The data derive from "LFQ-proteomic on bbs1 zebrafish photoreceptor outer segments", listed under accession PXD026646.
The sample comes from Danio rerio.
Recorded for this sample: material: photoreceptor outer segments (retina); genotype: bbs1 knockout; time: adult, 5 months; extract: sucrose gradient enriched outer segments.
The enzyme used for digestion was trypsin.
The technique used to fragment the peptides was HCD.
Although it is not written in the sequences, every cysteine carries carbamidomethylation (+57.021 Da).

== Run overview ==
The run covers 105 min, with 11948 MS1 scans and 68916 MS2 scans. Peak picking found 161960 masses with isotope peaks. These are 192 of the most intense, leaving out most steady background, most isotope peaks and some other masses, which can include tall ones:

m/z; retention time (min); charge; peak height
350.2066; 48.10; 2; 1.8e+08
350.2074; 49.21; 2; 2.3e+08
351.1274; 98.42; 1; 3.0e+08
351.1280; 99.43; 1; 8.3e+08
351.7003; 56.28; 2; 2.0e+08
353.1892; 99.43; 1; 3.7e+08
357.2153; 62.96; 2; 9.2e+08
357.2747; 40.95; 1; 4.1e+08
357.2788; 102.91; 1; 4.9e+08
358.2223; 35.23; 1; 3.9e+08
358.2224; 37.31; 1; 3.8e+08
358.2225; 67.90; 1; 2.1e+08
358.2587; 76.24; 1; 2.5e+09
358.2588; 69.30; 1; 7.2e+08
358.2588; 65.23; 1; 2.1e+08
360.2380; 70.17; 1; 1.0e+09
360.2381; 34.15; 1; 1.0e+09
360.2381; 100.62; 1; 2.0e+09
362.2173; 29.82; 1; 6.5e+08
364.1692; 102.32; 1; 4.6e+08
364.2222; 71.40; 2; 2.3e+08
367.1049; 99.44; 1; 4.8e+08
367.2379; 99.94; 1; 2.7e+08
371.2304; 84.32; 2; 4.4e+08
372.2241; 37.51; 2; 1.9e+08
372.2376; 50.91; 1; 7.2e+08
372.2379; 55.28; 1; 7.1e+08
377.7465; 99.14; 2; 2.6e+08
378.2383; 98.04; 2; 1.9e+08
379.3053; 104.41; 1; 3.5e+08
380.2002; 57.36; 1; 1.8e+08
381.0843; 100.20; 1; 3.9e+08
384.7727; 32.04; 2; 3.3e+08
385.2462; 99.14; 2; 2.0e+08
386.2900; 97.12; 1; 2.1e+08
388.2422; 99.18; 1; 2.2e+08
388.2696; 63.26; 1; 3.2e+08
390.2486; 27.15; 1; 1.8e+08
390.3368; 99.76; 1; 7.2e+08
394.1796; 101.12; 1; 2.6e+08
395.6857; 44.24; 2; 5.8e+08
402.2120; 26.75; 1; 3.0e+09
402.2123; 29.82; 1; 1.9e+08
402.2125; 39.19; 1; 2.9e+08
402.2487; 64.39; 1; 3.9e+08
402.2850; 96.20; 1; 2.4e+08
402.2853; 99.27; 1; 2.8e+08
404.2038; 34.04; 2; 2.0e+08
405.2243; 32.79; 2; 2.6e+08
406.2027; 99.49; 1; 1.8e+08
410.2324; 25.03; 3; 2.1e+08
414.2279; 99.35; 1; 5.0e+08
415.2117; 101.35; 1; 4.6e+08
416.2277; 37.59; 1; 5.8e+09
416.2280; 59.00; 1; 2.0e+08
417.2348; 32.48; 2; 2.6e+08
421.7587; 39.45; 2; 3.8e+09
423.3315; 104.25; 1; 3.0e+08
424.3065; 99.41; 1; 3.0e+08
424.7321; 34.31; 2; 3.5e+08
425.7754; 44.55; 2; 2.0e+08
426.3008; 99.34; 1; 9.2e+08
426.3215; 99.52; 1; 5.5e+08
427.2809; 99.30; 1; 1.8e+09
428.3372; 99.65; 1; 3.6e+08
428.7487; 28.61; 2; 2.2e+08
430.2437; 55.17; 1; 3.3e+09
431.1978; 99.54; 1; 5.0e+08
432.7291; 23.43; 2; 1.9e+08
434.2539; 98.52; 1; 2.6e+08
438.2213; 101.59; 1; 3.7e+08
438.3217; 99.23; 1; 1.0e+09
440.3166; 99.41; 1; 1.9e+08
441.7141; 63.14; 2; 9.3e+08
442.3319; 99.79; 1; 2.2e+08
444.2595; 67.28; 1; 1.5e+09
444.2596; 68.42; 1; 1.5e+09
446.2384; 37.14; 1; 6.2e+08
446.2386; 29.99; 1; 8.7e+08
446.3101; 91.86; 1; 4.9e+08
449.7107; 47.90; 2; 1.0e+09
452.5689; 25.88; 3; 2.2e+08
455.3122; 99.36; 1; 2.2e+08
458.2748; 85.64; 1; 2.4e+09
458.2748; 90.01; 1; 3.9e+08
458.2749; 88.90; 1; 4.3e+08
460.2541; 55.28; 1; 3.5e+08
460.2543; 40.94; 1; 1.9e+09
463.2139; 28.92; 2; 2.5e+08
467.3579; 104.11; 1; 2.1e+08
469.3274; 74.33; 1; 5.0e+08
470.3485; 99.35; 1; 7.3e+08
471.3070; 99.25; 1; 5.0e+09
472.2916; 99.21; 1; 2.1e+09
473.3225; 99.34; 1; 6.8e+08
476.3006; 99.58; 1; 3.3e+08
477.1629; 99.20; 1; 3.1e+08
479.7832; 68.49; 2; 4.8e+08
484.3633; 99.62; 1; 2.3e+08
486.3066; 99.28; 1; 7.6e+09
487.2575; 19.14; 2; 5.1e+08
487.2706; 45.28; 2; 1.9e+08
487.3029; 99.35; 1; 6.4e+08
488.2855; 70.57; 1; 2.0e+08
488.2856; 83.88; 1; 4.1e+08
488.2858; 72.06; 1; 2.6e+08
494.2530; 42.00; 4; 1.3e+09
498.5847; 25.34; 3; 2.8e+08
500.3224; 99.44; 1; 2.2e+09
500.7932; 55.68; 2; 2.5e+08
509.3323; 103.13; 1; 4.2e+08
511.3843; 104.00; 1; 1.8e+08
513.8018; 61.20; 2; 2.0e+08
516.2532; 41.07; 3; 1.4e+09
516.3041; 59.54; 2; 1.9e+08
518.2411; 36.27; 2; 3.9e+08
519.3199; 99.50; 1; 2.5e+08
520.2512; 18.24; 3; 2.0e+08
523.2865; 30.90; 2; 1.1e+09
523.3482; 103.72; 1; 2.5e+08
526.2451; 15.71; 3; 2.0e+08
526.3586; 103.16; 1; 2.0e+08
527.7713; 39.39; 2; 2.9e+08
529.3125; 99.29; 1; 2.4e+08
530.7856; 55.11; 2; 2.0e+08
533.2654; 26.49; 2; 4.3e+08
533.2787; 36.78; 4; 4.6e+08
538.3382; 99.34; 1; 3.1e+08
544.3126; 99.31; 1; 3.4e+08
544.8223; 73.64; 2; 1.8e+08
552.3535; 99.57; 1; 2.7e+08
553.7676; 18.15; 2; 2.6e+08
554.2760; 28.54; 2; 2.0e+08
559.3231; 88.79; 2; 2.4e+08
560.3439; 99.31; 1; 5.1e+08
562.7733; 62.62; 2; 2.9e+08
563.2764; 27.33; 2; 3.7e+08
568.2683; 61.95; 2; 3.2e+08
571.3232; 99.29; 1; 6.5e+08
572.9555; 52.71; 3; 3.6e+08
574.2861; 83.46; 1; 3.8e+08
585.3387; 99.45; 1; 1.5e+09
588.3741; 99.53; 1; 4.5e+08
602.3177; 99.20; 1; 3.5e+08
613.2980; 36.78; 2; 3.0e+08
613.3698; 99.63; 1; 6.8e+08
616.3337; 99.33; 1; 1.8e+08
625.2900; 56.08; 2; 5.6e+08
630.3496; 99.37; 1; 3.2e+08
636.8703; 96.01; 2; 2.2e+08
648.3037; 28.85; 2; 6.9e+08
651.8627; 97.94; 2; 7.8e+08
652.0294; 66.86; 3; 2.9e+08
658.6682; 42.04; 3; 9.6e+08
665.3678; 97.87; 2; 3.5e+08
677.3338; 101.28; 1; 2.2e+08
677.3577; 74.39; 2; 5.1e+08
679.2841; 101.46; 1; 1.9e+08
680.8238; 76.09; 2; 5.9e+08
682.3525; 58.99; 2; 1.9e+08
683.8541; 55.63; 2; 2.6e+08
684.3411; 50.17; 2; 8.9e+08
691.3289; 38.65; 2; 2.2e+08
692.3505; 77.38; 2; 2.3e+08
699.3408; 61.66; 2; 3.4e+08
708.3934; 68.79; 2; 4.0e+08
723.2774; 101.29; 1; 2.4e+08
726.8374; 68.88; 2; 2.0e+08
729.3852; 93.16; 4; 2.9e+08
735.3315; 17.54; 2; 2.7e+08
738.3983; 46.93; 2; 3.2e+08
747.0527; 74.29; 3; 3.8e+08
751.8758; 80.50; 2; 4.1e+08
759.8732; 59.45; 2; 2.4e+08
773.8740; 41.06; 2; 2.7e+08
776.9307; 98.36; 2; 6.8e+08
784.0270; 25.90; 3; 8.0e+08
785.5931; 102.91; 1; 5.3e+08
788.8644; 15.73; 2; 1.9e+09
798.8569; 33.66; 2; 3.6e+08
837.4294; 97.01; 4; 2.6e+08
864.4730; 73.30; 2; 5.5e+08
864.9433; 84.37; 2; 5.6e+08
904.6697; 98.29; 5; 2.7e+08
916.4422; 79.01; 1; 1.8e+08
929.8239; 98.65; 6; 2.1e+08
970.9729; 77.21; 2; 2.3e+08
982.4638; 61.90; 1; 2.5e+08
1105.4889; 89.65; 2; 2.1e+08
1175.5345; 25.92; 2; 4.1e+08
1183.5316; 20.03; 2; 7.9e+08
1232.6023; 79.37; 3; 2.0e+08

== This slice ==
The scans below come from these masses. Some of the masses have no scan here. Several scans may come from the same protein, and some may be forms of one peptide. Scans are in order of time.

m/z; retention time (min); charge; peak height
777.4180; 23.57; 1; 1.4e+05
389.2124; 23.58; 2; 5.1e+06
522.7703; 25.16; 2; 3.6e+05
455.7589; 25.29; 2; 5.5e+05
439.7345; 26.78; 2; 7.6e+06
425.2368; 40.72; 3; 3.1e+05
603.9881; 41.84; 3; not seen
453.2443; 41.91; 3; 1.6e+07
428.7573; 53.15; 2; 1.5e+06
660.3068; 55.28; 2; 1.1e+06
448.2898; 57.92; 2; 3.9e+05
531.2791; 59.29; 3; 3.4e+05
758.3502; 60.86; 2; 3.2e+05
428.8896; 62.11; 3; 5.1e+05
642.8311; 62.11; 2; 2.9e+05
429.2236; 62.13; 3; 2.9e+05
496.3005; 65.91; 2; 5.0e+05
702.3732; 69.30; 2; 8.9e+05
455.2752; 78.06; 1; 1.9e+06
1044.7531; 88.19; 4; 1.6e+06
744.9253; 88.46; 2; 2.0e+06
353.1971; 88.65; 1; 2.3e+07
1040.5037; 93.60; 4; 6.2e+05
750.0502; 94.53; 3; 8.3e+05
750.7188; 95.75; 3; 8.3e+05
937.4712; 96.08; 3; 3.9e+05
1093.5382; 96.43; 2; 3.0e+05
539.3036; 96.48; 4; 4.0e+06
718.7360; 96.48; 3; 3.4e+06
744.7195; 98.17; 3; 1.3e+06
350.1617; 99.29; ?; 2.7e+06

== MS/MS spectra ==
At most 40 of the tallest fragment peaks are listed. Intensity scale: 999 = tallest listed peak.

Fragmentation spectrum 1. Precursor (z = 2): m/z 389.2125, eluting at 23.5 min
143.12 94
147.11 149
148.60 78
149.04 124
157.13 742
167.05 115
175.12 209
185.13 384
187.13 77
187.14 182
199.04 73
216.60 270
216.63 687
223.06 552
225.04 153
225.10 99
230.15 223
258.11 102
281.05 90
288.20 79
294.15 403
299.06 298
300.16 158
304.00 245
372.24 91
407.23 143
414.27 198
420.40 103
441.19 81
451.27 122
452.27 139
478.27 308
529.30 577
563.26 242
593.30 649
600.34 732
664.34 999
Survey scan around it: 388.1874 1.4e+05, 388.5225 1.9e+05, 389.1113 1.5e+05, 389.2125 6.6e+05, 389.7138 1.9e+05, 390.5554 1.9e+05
Likeliest peptide: IADAIM[Oxidation]K
Estimated probability: 0.99
Peak identities:
664.34: y6
157.13: a2
600.34: y6-CH4SO
593.30: y5
529.30: y5-CH4SO
294.15: y2
185.13: b2
478.27: y4
230.15: y2-CH4SO
414.27: y4-CH4SO
300.16: b3
147.11: y1
407.23: y3
258.11: int(ADA)

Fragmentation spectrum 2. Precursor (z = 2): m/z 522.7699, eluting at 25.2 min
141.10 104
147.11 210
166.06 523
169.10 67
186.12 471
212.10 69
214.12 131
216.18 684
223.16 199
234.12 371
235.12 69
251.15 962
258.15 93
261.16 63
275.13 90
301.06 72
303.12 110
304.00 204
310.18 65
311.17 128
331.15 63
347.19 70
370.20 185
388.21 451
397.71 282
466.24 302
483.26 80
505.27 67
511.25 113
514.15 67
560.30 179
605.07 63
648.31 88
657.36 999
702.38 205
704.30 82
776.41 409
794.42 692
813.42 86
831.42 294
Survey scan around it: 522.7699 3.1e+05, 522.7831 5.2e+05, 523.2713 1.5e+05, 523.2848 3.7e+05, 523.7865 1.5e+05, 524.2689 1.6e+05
Likeliest peptide: NVEGAELANK
Estimated probability: 0.90
Peak identities:
186.12: a2
831.42: y8
147.11: y1
702.38: y7
214.12: b2
813.42: y8-H2O
261.16: y2

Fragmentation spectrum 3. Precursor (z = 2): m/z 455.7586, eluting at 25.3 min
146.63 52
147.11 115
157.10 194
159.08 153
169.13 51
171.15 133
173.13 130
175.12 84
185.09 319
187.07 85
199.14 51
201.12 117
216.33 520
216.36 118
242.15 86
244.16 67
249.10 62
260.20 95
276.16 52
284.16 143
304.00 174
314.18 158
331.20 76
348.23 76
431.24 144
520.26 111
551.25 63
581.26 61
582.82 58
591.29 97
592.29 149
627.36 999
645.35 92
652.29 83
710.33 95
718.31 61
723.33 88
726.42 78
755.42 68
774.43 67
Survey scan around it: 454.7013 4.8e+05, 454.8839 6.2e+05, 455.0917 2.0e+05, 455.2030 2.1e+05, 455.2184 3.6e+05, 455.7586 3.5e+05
Likeliest peptide: SPVPVAGQR
Estimated probability: 0.95
Peak identities:
627.36: y6
185.09: b2
157.10: a2
314.18: y6++
431.24: y4
284.16: b3
175.12: y1
726.42: y7

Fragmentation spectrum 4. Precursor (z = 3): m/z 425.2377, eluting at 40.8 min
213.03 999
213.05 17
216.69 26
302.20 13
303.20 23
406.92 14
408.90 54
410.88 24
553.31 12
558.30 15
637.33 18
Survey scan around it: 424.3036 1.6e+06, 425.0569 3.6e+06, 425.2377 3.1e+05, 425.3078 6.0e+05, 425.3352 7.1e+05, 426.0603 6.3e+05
Likeliest peptide: APPSLHISAPQR
Estimated probability: 0.60
Peak identities:
558.30: y5
553.31: y10++

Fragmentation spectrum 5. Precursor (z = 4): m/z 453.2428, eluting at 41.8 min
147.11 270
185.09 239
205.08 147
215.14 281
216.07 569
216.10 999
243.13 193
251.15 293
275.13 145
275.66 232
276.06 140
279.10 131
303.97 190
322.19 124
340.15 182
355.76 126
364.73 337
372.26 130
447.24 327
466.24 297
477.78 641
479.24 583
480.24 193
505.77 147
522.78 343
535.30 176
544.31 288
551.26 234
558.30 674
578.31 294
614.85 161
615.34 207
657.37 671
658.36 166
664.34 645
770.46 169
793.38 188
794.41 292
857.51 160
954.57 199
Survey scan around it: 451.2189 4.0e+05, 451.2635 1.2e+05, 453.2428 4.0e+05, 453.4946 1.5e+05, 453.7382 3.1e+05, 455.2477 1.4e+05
Likeliest peptide: IHNNVYDPSLIGDKPK
Estimated probability: 0.99
Peak identities:
657.37: y12-H2O++
477.78: y9++
479.24: b4
578.31: b5
251.15: b2
544.31: y5
147.11: y1
954.57: y9
535.30: y10++
770.46: y7
857.51: y8
372.26: y3

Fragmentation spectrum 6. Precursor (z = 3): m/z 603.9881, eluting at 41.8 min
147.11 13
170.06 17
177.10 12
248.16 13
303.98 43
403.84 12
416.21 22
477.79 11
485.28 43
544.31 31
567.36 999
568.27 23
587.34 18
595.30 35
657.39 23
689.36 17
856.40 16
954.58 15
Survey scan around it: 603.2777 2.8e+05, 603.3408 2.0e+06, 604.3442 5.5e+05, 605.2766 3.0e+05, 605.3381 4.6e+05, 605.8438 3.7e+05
Same neutral mass as scan 5, in a different charge state and at about the same time. Shared peaks include scan 5's y1, y5, y9 and y9++.
Likeliest peptide: IHNNVYDPSLIGDKPK
Estimated probability: 0.90
Peak identities:
544.31: y5
657.39: y6
856.40: b7
954.58: y9
147.11: y1
477.79: y9++

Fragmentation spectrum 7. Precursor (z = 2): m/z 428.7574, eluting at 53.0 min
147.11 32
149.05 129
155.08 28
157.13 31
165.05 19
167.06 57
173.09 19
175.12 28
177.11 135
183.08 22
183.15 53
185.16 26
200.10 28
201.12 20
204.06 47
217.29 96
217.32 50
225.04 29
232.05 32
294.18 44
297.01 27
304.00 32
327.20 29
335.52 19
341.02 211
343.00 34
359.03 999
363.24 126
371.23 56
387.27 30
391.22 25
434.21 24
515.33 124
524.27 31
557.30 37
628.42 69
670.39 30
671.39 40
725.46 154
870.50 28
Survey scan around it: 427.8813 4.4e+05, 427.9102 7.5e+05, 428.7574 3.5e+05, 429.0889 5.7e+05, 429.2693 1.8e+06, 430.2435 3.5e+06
Likeliest peptide: MPIQVIR
Estimated probability: 0.95
Peak identities:
725.46: y6
363.24: y6++
515.33: y4
628.42: y5
387.27: y3
175.12: y1

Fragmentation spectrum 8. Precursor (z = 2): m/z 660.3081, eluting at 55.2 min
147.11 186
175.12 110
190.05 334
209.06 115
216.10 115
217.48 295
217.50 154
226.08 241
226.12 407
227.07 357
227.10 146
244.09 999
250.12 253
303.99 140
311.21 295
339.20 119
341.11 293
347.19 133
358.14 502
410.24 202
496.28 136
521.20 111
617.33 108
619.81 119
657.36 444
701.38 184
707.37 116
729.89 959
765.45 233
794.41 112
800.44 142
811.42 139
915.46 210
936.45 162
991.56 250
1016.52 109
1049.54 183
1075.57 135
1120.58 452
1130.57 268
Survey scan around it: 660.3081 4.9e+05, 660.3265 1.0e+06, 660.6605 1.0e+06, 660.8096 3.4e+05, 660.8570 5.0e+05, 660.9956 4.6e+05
Likeliest peptide: [Acetyl]-M[Oxidation]NTDVEFHIR
Estimated probability: 0.90
Peak identities:
190.05: b1
1130.57: y9
915.46: y7
701.38: y5
800.44: y6
175.12: y1
1016.52: y8

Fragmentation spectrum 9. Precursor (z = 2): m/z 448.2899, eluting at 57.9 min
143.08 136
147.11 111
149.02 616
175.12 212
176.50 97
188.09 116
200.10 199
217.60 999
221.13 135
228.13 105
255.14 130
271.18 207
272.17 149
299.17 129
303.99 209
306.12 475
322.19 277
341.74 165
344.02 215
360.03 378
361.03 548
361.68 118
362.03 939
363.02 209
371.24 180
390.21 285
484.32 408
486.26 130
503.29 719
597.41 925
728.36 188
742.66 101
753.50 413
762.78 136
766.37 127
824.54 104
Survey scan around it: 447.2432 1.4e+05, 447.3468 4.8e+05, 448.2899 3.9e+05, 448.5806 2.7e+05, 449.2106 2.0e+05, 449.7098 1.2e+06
Likeliest peptide: AAGVLLVPR
Estimated probability: 0.99
Peak identities:
597.41: y5
753.50: y7
484.32: y4
175.12: y1
271.18: a4
200.10: b3
371.24: y3
272.17: y2
143.08: b2
255.14: y2-NH3
299.17: b4
228.13: int(AGV)
824.54: y8

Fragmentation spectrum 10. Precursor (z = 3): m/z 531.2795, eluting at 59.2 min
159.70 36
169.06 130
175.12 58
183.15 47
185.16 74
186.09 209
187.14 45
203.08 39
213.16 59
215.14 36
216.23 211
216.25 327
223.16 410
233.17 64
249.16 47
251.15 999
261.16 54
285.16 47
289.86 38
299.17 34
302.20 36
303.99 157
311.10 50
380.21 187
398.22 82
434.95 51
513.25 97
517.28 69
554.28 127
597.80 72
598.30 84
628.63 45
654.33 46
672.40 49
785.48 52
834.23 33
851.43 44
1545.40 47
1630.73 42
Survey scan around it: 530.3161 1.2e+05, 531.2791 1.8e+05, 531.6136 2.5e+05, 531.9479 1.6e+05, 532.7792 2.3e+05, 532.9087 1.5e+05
Likeliest peptide: GQVISPDQLHPSWK
Estimated probability: 0.90
Peak identities:
186.09: b2
169.06: b2-NH3
554.28: y9++
598.30: y10++ M+1
597.80: y10++
517.28: y4
285.16: b3
654.33: y5

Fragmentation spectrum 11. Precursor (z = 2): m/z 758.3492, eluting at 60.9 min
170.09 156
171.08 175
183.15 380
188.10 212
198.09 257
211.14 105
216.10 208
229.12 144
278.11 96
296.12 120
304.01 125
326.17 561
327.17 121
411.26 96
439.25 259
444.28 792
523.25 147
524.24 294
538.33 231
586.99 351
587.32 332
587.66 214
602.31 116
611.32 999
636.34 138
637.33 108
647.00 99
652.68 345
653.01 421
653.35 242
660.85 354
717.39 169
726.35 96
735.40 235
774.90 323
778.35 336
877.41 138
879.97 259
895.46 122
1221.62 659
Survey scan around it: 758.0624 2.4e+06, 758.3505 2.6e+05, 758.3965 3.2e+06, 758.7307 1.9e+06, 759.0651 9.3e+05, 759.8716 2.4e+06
Likeliest peptide: no confident match

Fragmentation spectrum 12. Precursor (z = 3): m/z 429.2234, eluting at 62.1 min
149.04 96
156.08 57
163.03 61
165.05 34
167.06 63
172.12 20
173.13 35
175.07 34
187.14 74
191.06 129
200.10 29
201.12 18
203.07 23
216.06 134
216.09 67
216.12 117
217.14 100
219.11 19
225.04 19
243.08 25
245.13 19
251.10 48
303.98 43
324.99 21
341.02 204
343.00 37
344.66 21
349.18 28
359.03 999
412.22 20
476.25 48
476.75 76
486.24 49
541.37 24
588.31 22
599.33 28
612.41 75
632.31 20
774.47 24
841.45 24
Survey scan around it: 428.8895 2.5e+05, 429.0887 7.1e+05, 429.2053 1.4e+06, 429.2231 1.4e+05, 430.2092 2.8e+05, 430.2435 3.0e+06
Likeliest peptide: DSLQELLHSSR with an M+1 precursor
Estimated probability: 0.75
Peak identities:
476.75: y8-NH3++
486.24: y4
476.25: y8-H2O++
175.07: a2
599.33: y5
349.18: y3
841.45: y7
203.07: b2
412.22: y7-H2O++

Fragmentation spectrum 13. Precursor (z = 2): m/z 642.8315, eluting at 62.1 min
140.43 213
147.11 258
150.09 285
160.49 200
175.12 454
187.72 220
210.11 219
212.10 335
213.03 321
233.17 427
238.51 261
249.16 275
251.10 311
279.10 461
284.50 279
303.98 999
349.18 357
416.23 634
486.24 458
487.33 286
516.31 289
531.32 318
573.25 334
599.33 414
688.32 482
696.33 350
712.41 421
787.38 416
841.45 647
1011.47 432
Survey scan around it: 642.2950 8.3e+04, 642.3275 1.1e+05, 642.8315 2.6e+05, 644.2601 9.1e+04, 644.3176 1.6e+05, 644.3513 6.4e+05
Likeliest peptide: DSLQELLHSSR
Estimated probability: 0.99
Peak identities:
841.45: y7
486.24: y4
175.12: y1
712.41: y6
599.33: y5
349.18: y3
573.25: b5

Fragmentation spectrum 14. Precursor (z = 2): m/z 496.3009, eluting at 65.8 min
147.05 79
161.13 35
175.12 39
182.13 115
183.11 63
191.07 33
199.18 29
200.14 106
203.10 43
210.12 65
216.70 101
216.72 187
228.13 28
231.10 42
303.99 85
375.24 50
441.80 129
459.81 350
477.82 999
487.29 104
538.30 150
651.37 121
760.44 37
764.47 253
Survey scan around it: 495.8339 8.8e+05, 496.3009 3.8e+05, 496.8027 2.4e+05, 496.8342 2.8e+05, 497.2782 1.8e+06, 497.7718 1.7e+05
Likeliest peptide: QVLLYSIR
Estimated probability: 0.99
Peak identities:
764.47: y6
538.30: y4
200.14: a2
487.29: p-H2O++
210.12: b2-H2O
375.24: y3
175.12: y1
228.13: b2

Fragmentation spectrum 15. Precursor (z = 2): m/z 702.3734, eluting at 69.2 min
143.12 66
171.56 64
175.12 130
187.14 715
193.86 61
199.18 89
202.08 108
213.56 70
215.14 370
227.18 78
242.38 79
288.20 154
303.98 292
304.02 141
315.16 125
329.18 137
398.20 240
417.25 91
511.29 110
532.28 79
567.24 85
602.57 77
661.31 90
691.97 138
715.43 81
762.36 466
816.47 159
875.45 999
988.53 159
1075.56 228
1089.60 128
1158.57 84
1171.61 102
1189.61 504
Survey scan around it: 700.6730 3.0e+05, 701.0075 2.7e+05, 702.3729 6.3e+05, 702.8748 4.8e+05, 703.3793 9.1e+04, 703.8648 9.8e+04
Likeliest peptide: TINSILTEDEIR
Estimated probability: 0.99
Peak identities:
875.45: y7
187.14: a2
1189.61: y10
762.36: y6
215.14: b2
398.20: b4-H2O
1075.56: y9
988.53: y8
288.20: y2
329.18: b3
175.12: y1
315.16: int(INS)
511.29: b5-H2O
202.08: int(NS)
1171.61: y10-H2O
417.25: y3
661.31: y5
199.18: int(IL-CO)
532.28: y4
227.18: int(IL)

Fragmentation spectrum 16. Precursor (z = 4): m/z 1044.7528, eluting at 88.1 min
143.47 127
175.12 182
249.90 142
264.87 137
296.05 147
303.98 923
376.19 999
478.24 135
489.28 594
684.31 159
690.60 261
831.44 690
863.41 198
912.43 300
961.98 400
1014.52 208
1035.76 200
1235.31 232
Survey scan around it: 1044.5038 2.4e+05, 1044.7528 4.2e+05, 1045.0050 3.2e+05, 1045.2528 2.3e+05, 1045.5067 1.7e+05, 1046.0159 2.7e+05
Likeliest peptide: AADEVESGKLDDHFPLVVWQTGSGTQTNM[Oxidation]NVNEVISNR with an M+2 precursor
Estimated probability: 0.60
Peak identities:
376.19: y3
831.44: y7
489.28: y4
961.98: b18++
175.12: y1
684.31: b13++

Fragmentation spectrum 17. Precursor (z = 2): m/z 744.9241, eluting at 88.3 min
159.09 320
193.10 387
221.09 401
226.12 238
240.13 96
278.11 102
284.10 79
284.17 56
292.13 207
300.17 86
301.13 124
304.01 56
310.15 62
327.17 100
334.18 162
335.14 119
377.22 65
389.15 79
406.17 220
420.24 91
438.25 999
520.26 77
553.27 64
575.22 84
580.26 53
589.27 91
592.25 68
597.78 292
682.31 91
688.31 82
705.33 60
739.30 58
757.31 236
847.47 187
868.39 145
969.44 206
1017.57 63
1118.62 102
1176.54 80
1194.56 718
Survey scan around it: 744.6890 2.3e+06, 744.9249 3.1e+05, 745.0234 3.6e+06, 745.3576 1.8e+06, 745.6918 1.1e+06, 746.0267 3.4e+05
Likeliest peptide: VSALTGLPFVTAANK
Estimated probability: 0.60
Peak identities:
847.47: y8
1118.62: y11
240.13: b3-H2O
1017.57: y10
Another precursor seems to contribute: GYIWNYGAIPQTWEDPGHK [z=3] - b2 221.09, y2 284.17, b3 334.18, y4 438.25, b4 520.26, y5 553.27, y7 868.39, y8 969.44, y10 1194.56

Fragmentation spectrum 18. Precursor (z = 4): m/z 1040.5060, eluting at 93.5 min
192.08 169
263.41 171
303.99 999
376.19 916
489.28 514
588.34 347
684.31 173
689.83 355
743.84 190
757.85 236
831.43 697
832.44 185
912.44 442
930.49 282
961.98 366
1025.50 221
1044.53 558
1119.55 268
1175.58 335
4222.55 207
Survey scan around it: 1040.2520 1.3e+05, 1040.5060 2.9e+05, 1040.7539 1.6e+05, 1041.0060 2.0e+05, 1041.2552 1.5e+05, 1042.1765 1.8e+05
Likeliest peptide: AADEVESGKLDDHFPLVVWQTGSGTQTNMNVNEVISNR with an M+1 precursor
Estimated probability: 0.90
Peak identities:
376.19: y3
831.43: y7
1044.53: y9
489.28: y4
912.44: b17++
961.98: b18++
588.34: y5
1175.58: y10
930.49: y8
757.85: b14++
1025.50: y19++
684.31: b13++

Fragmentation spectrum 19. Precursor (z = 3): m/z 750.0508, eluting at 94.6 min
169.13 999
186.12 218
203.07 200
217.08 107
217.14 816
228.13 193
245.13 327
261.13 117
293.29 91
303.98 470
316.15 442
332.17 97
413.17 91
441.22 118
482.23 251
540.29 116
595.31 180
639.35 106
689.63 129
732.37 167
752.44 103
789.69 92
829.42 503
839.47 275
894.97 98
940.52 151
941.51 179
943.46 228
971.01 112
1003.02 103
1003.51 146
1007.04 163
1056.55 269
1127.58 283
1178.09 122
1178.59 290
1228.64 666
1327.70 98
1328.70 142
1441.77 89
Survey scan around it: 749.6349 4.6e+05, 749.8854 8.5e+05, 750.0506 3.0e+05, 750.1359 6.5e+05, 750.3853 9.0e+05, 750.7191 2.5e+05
Likeliest peptide: LMSESLM[Oxidation]LVTALNPHIGYDK
Estimated probability: 0.95
Peak identities:
217.14: a2
1228.64: y11
829.42: y7
245.13: b2
1127.58: y10
1056.55: y9
482.23: y4
943.46: y8
228.13: int(LN)
595.31: y5
732.37: y6
1328.70: y12 M+1
261.13: int(LM[Oxidation])
217.08: int(SE)
1327.70: y12
332.17: b3

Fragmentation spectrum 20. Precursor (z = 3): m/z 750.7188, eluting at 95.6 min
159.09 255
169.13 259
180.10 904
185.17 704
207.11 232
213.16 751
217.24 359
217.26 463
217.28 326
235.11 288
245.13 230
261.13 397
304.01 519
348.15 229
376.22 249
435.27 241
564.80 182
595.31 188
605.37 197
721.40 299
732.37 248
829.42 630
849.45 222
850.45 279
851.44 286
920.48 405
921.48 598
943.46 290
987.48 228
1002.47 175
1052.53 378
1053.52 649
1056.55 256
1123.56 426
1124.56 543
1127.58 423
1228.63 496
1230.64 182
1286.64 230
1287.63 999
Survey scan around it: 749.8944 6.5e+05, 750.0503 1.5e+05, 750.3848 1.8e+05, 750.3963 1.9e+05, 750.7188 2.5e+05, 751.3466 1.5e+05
Likeliest peptide: LM[Oxidation]SESLMLVTALNPHIGYDK with an M+2 precursor
Estimated probability: 0.55
Alternative assignments: LMSESLM[Oxidation]LVTALNPHIGYDK with an M+2 precursor (prob. 0.30)
Same sequence; the site is what is uncertain.
Peak identities for the first candidate:
829.42: y7
1228.63: y11
1127.58: y10
261.13: b2
943.46: y8
1056.55: y9
732.37: y6
348.15: b3
595.31: y5

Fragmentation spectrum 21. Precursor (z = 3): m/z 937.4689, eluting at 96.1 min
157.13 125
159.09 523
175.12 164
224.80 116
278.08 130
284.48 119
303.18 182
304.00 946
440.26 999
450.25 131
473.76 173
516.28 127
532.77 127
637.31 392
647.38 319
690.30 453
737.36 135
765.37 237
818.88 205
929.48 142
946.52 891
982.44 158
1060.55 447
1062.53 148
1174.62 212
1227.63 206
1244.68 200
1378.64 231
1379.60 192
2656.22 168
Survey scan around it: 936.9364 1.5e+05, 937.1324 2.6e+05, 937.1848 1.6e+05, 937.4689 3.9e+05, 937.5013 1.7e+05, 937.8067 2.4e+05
Likeliest peptide: LSHTQAVEYYGEWALNPTNLAFQR with an M+2 precursor
Estimated probability: 0.85
Peak identities:
946.52: y8
159.09: Imm-W
1060.55: y9
1378.64: b12
1244.68: y11
303.18: y2
473.76: y8++
175.12: y1
929.48: y8-NH3
450.25: y3

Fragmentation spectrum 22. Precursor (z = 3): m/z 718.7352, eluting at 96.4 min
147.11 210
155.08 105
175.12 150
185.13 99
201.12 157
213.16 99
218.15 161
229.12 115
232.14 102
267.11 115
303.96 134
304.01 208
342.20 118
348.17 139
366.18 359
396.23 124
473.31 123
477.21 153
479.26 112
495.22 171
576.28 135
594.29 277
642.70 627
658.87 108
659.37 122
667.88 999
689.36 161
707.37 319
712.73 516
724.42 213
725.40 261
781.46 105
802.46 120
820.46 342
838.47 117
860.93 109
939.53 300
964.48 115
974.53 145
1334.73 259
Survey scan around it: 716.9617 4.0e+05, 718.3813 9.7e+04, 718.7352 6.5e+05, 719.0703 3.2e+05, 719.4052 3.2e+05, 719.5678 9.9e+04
Likeliest peptide: EVHEVLLPGLQTLHDALAAK
Estimated probability: 0.99
Peak identities:
667.88: y13++
642.70: y18+++
712.73: p-H2O+++
366.18: b3
820.46: b7
707.37: b6
939.53: y9
594.29: b5
725.40: y7
724.42: y14++
147.11: y1
495.22: b4
689.36: b6-H2O
218.15: y2
201.12: a2
477.21: b4-H2O
974.53: b9
348.17: b3-H2O
576.28: b5-H2O
396.23: int(PGLQ)
473.31: y5
659.37: y13-NH3++
342.20: int(EVL)
838.47: y8
267.11: int(HE)
229.12: b2
479.26: int(HEVL)
658.87: b12++
155.08: int(PG)
213.16: int(VL)
185.13: int(AL)

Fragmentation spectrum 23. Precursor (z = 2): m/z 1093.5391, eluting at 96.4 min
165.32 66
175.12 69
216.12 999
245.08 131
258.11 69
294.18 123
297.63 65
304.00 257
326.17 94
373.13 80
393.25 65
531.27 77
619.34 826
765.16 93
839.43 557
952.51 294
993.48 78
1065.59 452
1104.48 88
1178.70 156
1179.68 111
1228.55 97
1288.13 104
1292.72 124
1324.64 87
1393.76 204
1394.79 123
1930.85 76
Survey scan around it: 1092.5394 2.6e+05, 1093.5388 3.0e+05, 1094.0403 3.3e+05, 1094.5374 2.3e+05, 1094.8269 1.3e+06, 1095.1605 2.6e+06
Likeliest peptide: EYDEQQTNILLGYPEVFK
Estimated probability: 0.99
Peak identities:
619.34: y5
839.43: y7
1065.59: y9
952.51: y8
1393.76: y12
1178.70: y10
245.08: int(DE)
1292.72: y11
294.18: y2
326.17: int(PEV)
373.13: int(DEQ)
258.11: int(EQ)
393.25: y3

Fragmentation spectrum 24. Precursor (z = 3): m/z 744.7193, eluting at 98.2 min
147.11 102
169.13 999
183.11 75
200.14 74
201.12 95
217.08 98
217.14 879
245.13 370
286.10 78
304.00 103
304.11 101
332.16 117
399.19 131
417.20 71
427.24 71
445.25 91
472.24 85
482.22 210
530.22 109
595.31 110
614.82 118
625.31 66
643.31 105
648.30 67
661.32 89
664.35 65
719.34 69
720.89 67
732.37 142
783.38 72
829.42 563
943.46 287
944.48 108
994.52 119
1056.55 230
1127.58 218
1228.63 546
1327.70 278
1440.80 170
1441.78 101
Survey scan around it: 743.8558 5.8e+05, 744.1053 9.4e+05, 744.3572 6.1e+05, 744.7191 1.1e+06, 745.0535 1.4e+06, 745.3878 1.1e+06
Compared with scan 19, the neutral mass is about 15.99 Da lighter. The peaks in common include that scan's y5, y6, y7, y8, y9, y10, y11 and y12.
Likeliest peptide: LMSESLMLVTALNPHIGYDK
Estimated probability: 0.99
Peak identities:
217.14: a2
829.42: y7
1228.63: y11
245.13: b2
943.46: y8
1327.70: y12
1056.55: y9
1127.58: y10
482.22: y4
732.37: y6
994.52: y18++
614.82: y11++
332.16: b3
595.31: y5
643.31: b6-H2O
147.11: y1
304.11: int(SES)
217.08: int(SE)
201.12: int(SL)
445.25: int(SLML)
661.32: b6
472.24: y8++
286.10: int(SES-H2O)
183.11: int(SL-H2O)
417.20: int(SESL)
720.89: y13++
664.35: y12++

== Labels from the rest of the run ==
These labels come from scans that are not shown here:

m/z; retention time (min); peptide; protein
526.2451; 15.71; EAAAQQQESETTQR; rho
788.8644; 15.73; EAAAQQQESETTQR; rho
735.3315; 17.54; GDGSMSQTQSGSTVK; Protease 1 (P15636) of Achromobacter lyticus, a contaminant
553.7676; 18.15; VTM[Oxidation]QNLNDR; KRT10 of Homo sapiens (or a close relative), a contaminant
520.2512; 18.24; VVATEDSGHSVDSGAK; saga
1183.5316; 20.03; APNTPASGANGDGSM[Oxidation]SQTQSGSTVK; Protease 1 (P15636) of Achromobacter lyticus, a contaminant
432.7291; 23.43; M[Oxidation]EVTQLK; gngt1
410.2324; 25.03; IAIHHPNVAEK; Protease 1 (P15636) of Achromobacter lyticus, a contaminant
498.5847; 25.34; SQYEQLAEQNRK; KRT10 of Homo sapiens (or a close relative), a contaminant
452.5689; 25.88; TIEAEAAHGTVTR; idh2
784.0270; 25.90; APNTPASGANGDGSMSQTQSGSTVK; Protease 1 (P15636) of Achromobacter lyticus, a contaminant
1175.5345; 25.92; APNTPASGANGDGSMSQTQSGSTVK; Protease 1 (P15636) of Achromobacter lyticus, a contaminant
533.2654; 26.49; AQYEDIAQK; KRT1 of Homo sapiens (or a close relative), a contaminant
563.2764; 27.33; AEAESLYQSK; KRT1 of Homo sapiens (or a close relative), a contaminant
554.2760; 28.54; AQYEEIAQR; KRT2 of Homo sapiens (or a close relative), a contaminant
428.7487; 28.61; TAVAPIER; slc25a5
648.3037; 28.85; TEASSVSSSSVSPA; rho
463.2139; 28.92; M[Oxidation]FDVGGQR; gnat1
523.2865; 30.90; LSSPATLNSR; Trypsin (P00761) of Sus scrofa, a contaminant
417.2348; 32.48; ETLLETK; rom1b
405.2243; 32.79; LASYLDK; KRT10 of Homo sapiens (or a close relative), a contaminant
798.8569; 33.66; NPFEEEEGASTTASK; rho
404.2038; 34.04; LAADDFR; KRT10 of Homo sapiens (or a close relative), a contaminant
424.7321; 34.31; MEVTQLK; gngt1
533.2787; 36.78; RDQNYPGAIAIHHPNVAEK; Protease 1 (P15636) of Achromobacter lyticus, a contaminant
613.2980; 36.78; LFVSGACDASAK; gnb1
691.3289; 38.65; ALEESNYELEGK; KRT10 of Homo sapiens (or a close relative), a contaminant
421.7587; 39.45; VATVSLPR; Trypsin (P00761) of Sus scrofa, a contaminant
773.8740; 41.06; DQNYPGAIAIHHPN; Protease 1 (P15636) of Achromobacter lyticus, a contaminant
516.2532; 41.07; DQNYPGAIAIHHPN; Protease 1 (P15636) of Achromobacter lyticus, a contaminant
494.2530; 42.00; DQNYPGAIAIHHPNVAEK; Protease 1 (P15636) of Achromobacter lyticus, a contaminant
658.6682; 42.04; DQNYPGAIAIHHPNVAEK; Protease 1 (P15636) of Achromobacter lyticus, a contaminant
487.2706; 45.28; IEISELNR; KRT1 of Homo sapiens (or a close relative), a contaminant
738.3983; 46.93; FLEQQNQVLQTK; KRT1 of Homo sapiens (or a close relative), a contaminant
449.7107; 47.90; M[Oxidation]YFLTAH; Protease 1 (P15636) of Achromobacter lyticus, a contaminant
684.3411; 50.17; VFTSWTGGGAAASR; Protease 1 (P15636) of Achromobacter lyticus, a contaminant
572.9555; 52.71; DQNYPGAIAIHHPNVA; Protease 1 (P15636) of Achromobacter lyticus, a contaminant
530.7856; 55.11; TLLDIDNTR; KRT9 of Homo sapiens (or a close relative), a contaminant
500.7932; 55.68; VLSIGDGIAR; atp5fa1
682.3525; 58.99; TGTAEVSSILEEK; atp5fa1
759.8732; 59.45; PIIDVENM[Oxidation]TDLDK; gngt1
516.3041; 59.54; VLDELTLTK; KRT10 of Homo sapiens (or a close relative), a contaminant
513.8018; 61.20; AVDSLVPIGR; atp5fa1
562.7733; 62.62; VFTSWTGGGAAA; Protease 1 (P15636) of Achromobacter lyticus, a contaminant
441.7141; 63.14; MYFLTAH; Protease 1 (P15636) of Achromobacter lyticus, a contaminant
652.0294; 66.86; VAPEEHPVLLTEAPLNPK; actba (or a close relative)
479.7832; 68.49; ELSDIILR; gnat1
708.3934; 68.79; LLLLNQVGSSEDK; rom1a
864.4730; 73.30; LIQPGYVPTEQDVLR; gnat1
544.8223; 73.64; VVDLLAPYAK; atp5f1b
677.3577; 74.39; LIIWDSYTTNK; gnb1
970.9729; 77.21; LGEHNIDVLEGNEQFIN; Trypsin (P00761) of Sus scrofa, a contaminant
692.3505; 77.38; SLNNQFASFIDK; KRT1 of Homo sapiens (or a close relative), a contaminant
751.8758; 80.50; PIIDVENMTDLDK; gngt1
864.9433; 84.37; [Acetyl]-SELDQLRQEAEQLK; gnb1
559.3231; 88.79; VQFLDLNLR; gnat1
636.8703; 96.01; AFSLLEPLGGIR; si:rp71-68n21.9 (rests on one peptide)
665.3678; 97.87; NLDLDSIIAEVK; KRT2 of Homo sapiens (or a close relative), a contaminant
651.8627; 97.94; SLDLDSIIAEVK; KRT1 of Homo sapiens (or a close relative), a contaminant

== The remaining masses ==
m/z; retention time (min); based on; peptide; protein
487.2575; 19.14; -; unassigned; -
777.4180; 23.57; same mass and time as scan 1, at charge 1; IADAIM[Oxidation]K; fh
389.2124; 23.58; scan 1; IADAIM[Oxidation]K; fh
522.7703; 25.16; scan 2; NVEGAELANK; afp4
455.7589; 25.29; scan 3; SPVPVAGQR; madd
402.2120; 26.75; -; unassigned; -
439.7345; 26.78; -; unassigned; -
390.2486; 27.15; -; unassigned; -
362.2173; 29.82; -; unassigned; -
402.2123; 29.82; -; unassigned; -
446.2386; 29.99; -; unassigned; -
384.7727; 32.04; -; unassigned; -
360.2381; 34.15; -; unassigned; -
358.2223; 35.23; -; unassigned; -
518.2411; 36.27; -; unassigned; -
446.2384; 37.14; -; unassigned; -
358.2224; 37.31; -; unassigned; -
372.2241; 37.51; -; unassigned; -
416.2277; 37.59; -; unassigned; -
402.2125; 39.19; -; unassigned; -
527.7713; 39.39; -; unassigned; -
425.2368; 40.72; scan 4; APPSLHISAPQR (uncertain); fam91a1, if the peptide is right
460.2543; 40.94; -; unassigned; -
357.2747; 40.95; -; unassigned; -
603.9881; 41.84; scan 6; IHNNVYDPSLIGDKPK; madd
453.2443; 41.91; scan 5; IHNNVYDPSLIGDKPK; madd
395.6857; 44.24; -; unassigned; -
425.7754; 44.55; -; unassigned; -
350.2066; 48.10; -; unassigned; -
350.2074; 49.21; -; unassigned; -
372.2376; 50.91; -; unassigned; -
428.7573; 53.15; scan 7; MPIQVIR; fh
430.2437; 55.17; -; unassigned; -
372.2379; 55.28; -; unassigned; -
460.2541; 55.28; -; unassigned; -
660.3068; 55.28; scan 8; [Acetyl]-M[Oxidation]NTDVEFHIR; fam91a1
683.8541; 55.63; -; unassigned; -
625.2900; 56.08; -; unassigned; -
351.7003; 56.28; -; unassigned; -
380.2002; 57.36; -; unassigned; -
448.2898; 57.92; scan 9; AAGVLLVPR; madd
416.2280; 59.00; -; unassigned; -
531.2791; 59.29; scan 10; GQVISPDQLHPSWK; fam91a1
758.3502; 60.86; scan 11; unassigned; -
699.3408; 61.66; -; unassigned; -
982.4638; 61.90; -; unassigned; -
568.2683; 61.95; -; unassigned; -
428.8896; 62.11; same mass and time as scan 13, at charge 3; DSLQELLHSSR; fam91a1
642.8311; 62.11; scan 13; DSLQELLHSSR; fam91a1
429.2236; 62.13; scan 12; DSLQELLHSSR with an M+1 precursor (uncertain); fam91a1, if the peptide is right
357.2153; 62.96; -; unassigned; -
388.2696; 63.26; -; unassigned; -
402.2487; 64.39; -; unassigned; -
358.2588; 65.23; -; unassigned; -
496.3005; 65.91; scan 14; QVLLYSIR; fam91a1
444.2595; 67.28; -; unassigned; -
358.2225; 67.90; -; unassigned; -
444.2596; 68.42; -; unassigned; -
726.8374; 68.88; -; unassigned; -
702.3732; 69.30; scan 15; TINSILTEDEIR; mhc1uba
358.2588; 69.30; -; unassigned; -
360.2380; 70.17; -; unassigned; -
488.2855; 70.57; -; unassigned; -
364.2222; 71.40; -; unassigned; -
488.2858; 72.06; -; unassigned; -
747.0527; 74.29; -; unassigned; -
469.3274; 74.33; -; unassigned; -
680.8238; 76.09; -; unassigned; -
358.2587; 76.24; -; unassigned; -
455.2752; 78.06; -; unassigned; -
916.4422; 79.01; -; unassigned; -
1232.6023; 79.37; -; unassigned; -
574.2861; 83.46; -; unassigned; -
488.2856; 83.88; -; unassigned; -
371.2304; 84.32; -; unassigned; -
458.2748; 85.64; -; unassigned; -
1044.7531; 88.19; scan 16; AADEVESGKLDDHFPLVVWQTGSGTQTNM[Oxidation]NVNEVISNR with an M+2 precursor (uncertain); fh, if the peptide is right
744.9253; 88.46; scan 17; VSALTGLPFVTAANK (uncertain); fh, if the peptide is right
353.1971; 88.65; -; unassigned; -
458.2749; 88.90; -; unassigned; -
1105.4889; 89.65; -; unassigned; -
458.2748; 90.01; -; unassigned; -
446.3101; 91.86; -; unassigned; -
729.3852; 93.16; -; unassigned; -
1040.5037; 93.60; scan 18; AADEVESGKLDDHFPLVVWQTGSGTQTNMNVNEVISNR with an M+1 precursor; fh
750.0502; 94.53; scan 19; LMSESLM[Oxidation]LVTALNPHIGYDK; fh
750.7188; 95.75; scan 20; LM[Oxidation]SESLMLVTALNPHIGYDK with an M+2 precursor (site uncertain); fh
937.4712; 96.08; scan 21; LSHTQAVEYYGEWALNPTNLAFQR with an M+2 precursor; madd
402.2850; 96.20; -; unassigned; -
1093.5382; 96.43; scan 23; EYDEQQTNILLGYPEVFK; mhc1uba
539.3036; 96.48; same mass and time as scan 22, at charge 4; EVHEVLLPGLQTLHDALAAK; fh
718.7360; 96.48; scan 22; EVHEVLLPGLQTLHDALAAK; fh
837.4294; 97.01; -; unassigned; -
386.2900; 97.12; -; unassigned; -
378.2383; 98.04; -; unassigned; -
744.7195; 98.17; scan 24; LMSESLMLVTALNPHIGYDK; fh
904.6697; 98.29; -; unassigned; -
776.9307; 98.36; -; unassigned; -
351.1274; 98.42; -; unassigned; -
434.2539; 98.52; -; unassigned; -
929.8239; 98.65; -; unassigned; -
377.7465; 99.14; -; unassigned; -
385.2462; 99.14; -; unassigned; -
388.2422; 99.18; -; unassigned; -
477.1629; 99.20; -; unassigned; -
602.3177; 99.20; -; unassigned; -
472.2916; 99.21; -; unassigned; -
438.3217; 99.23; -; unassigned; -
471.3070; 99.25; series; probably a PEG-type polymer or detergent, in a series 44.026 Da apart in neutral mass; -
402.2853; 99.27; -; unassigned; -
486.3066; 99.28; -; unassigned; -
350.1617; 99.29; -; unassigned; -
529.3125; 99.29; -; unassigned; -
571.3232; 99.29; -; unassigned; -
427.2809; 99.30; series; probably a PEG-type polymer or detergent, in a series 44.026 Da apart in neutral mass; -
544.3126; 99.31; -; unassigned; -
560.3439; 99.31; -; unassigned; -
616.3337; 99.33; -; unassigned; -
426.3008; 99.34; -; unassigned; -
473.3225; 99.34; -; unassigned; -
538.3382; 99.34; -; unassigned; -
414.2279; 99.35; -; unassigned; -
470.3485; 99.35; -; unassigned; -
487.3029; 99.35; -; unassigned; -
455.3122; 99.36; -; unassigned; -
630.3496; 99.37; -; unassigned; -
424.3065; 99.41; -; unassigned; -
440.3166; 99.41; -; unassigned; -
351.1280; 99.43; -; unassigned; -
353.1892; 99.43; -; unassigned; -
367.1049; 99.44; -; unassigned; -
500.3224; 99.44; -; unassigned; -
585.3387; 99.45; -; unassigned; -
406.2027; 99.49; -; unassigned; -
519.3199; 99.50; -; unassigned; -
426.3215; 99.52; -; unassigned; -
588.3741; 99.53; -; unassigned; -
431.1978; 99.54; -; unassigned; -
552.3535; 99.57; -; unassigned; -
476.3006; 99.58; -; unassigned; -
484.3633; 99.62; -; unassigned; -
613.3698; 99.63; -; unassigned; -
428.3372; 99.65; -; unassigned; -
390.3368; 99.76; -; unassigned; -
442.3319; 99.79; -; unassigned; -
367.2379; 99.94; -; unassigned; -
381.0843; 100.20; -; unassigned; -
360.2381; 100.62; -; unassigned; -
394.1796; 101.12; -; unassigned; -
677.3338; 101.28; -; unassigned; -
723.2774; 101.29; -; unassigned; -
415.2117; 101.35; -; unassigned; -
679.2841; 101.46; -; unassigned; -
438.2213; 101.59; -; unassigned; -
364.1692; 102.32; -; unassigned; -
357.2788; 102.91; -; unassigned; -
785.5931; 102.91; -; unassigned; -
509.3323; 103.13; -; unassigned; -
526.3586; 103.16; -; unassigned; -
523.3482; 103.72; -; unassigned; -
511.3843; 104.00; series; probably a PEG-type polymer or detergent, in a series 44.026 Da apart in neutral mass; -
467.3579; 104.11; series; probably a PEG-type polymer or detergent, in a series 44.026 Da apart in neutral mass; -
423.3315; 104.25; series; probably a PEG-type polymer or detergent, in a series 44.026 Da apart in neutral mass; -
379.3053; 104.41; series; probably a PEG-type polymer or detergent, in a series 44.026 Da apart in neutral mass; -

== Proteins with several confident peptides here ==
- Scans 1, 7, 18, 19, 20, 22 and 24: 5 peptides of Fumarate hydratase, mitochondrial (fh, Q7SX99). These scans cover residues 87-93, 115-159, 201-220 and 447-466 of its 509 residues. Scans 16 and 17 may belong here too.
- Scans 3, 5, 6, 9 and 21: 4 peptides of MAP kinase-activating death domain protein isoform X1 (madd, A0AC58G4V6). These scans cover residues 263-271, 546-585 and 1080-1088 of its 1651 residues.
- Scans 8, 10, 13 and 14: 4 peptides of Protein FAM91A1 (fam91a1, Q6TEP1). These scans cover residues 1-10, 36-43, 299-312 and 746-756 of its 831 residues. Scans 4 and 12 may belong here too.
- Scans 15 and 23: 2 peptides of Major histocompatibility complex class I UBA precursor (mhc1uba, Q31365). These scans cover residues 74-91 and 281-292 of its 348 residues.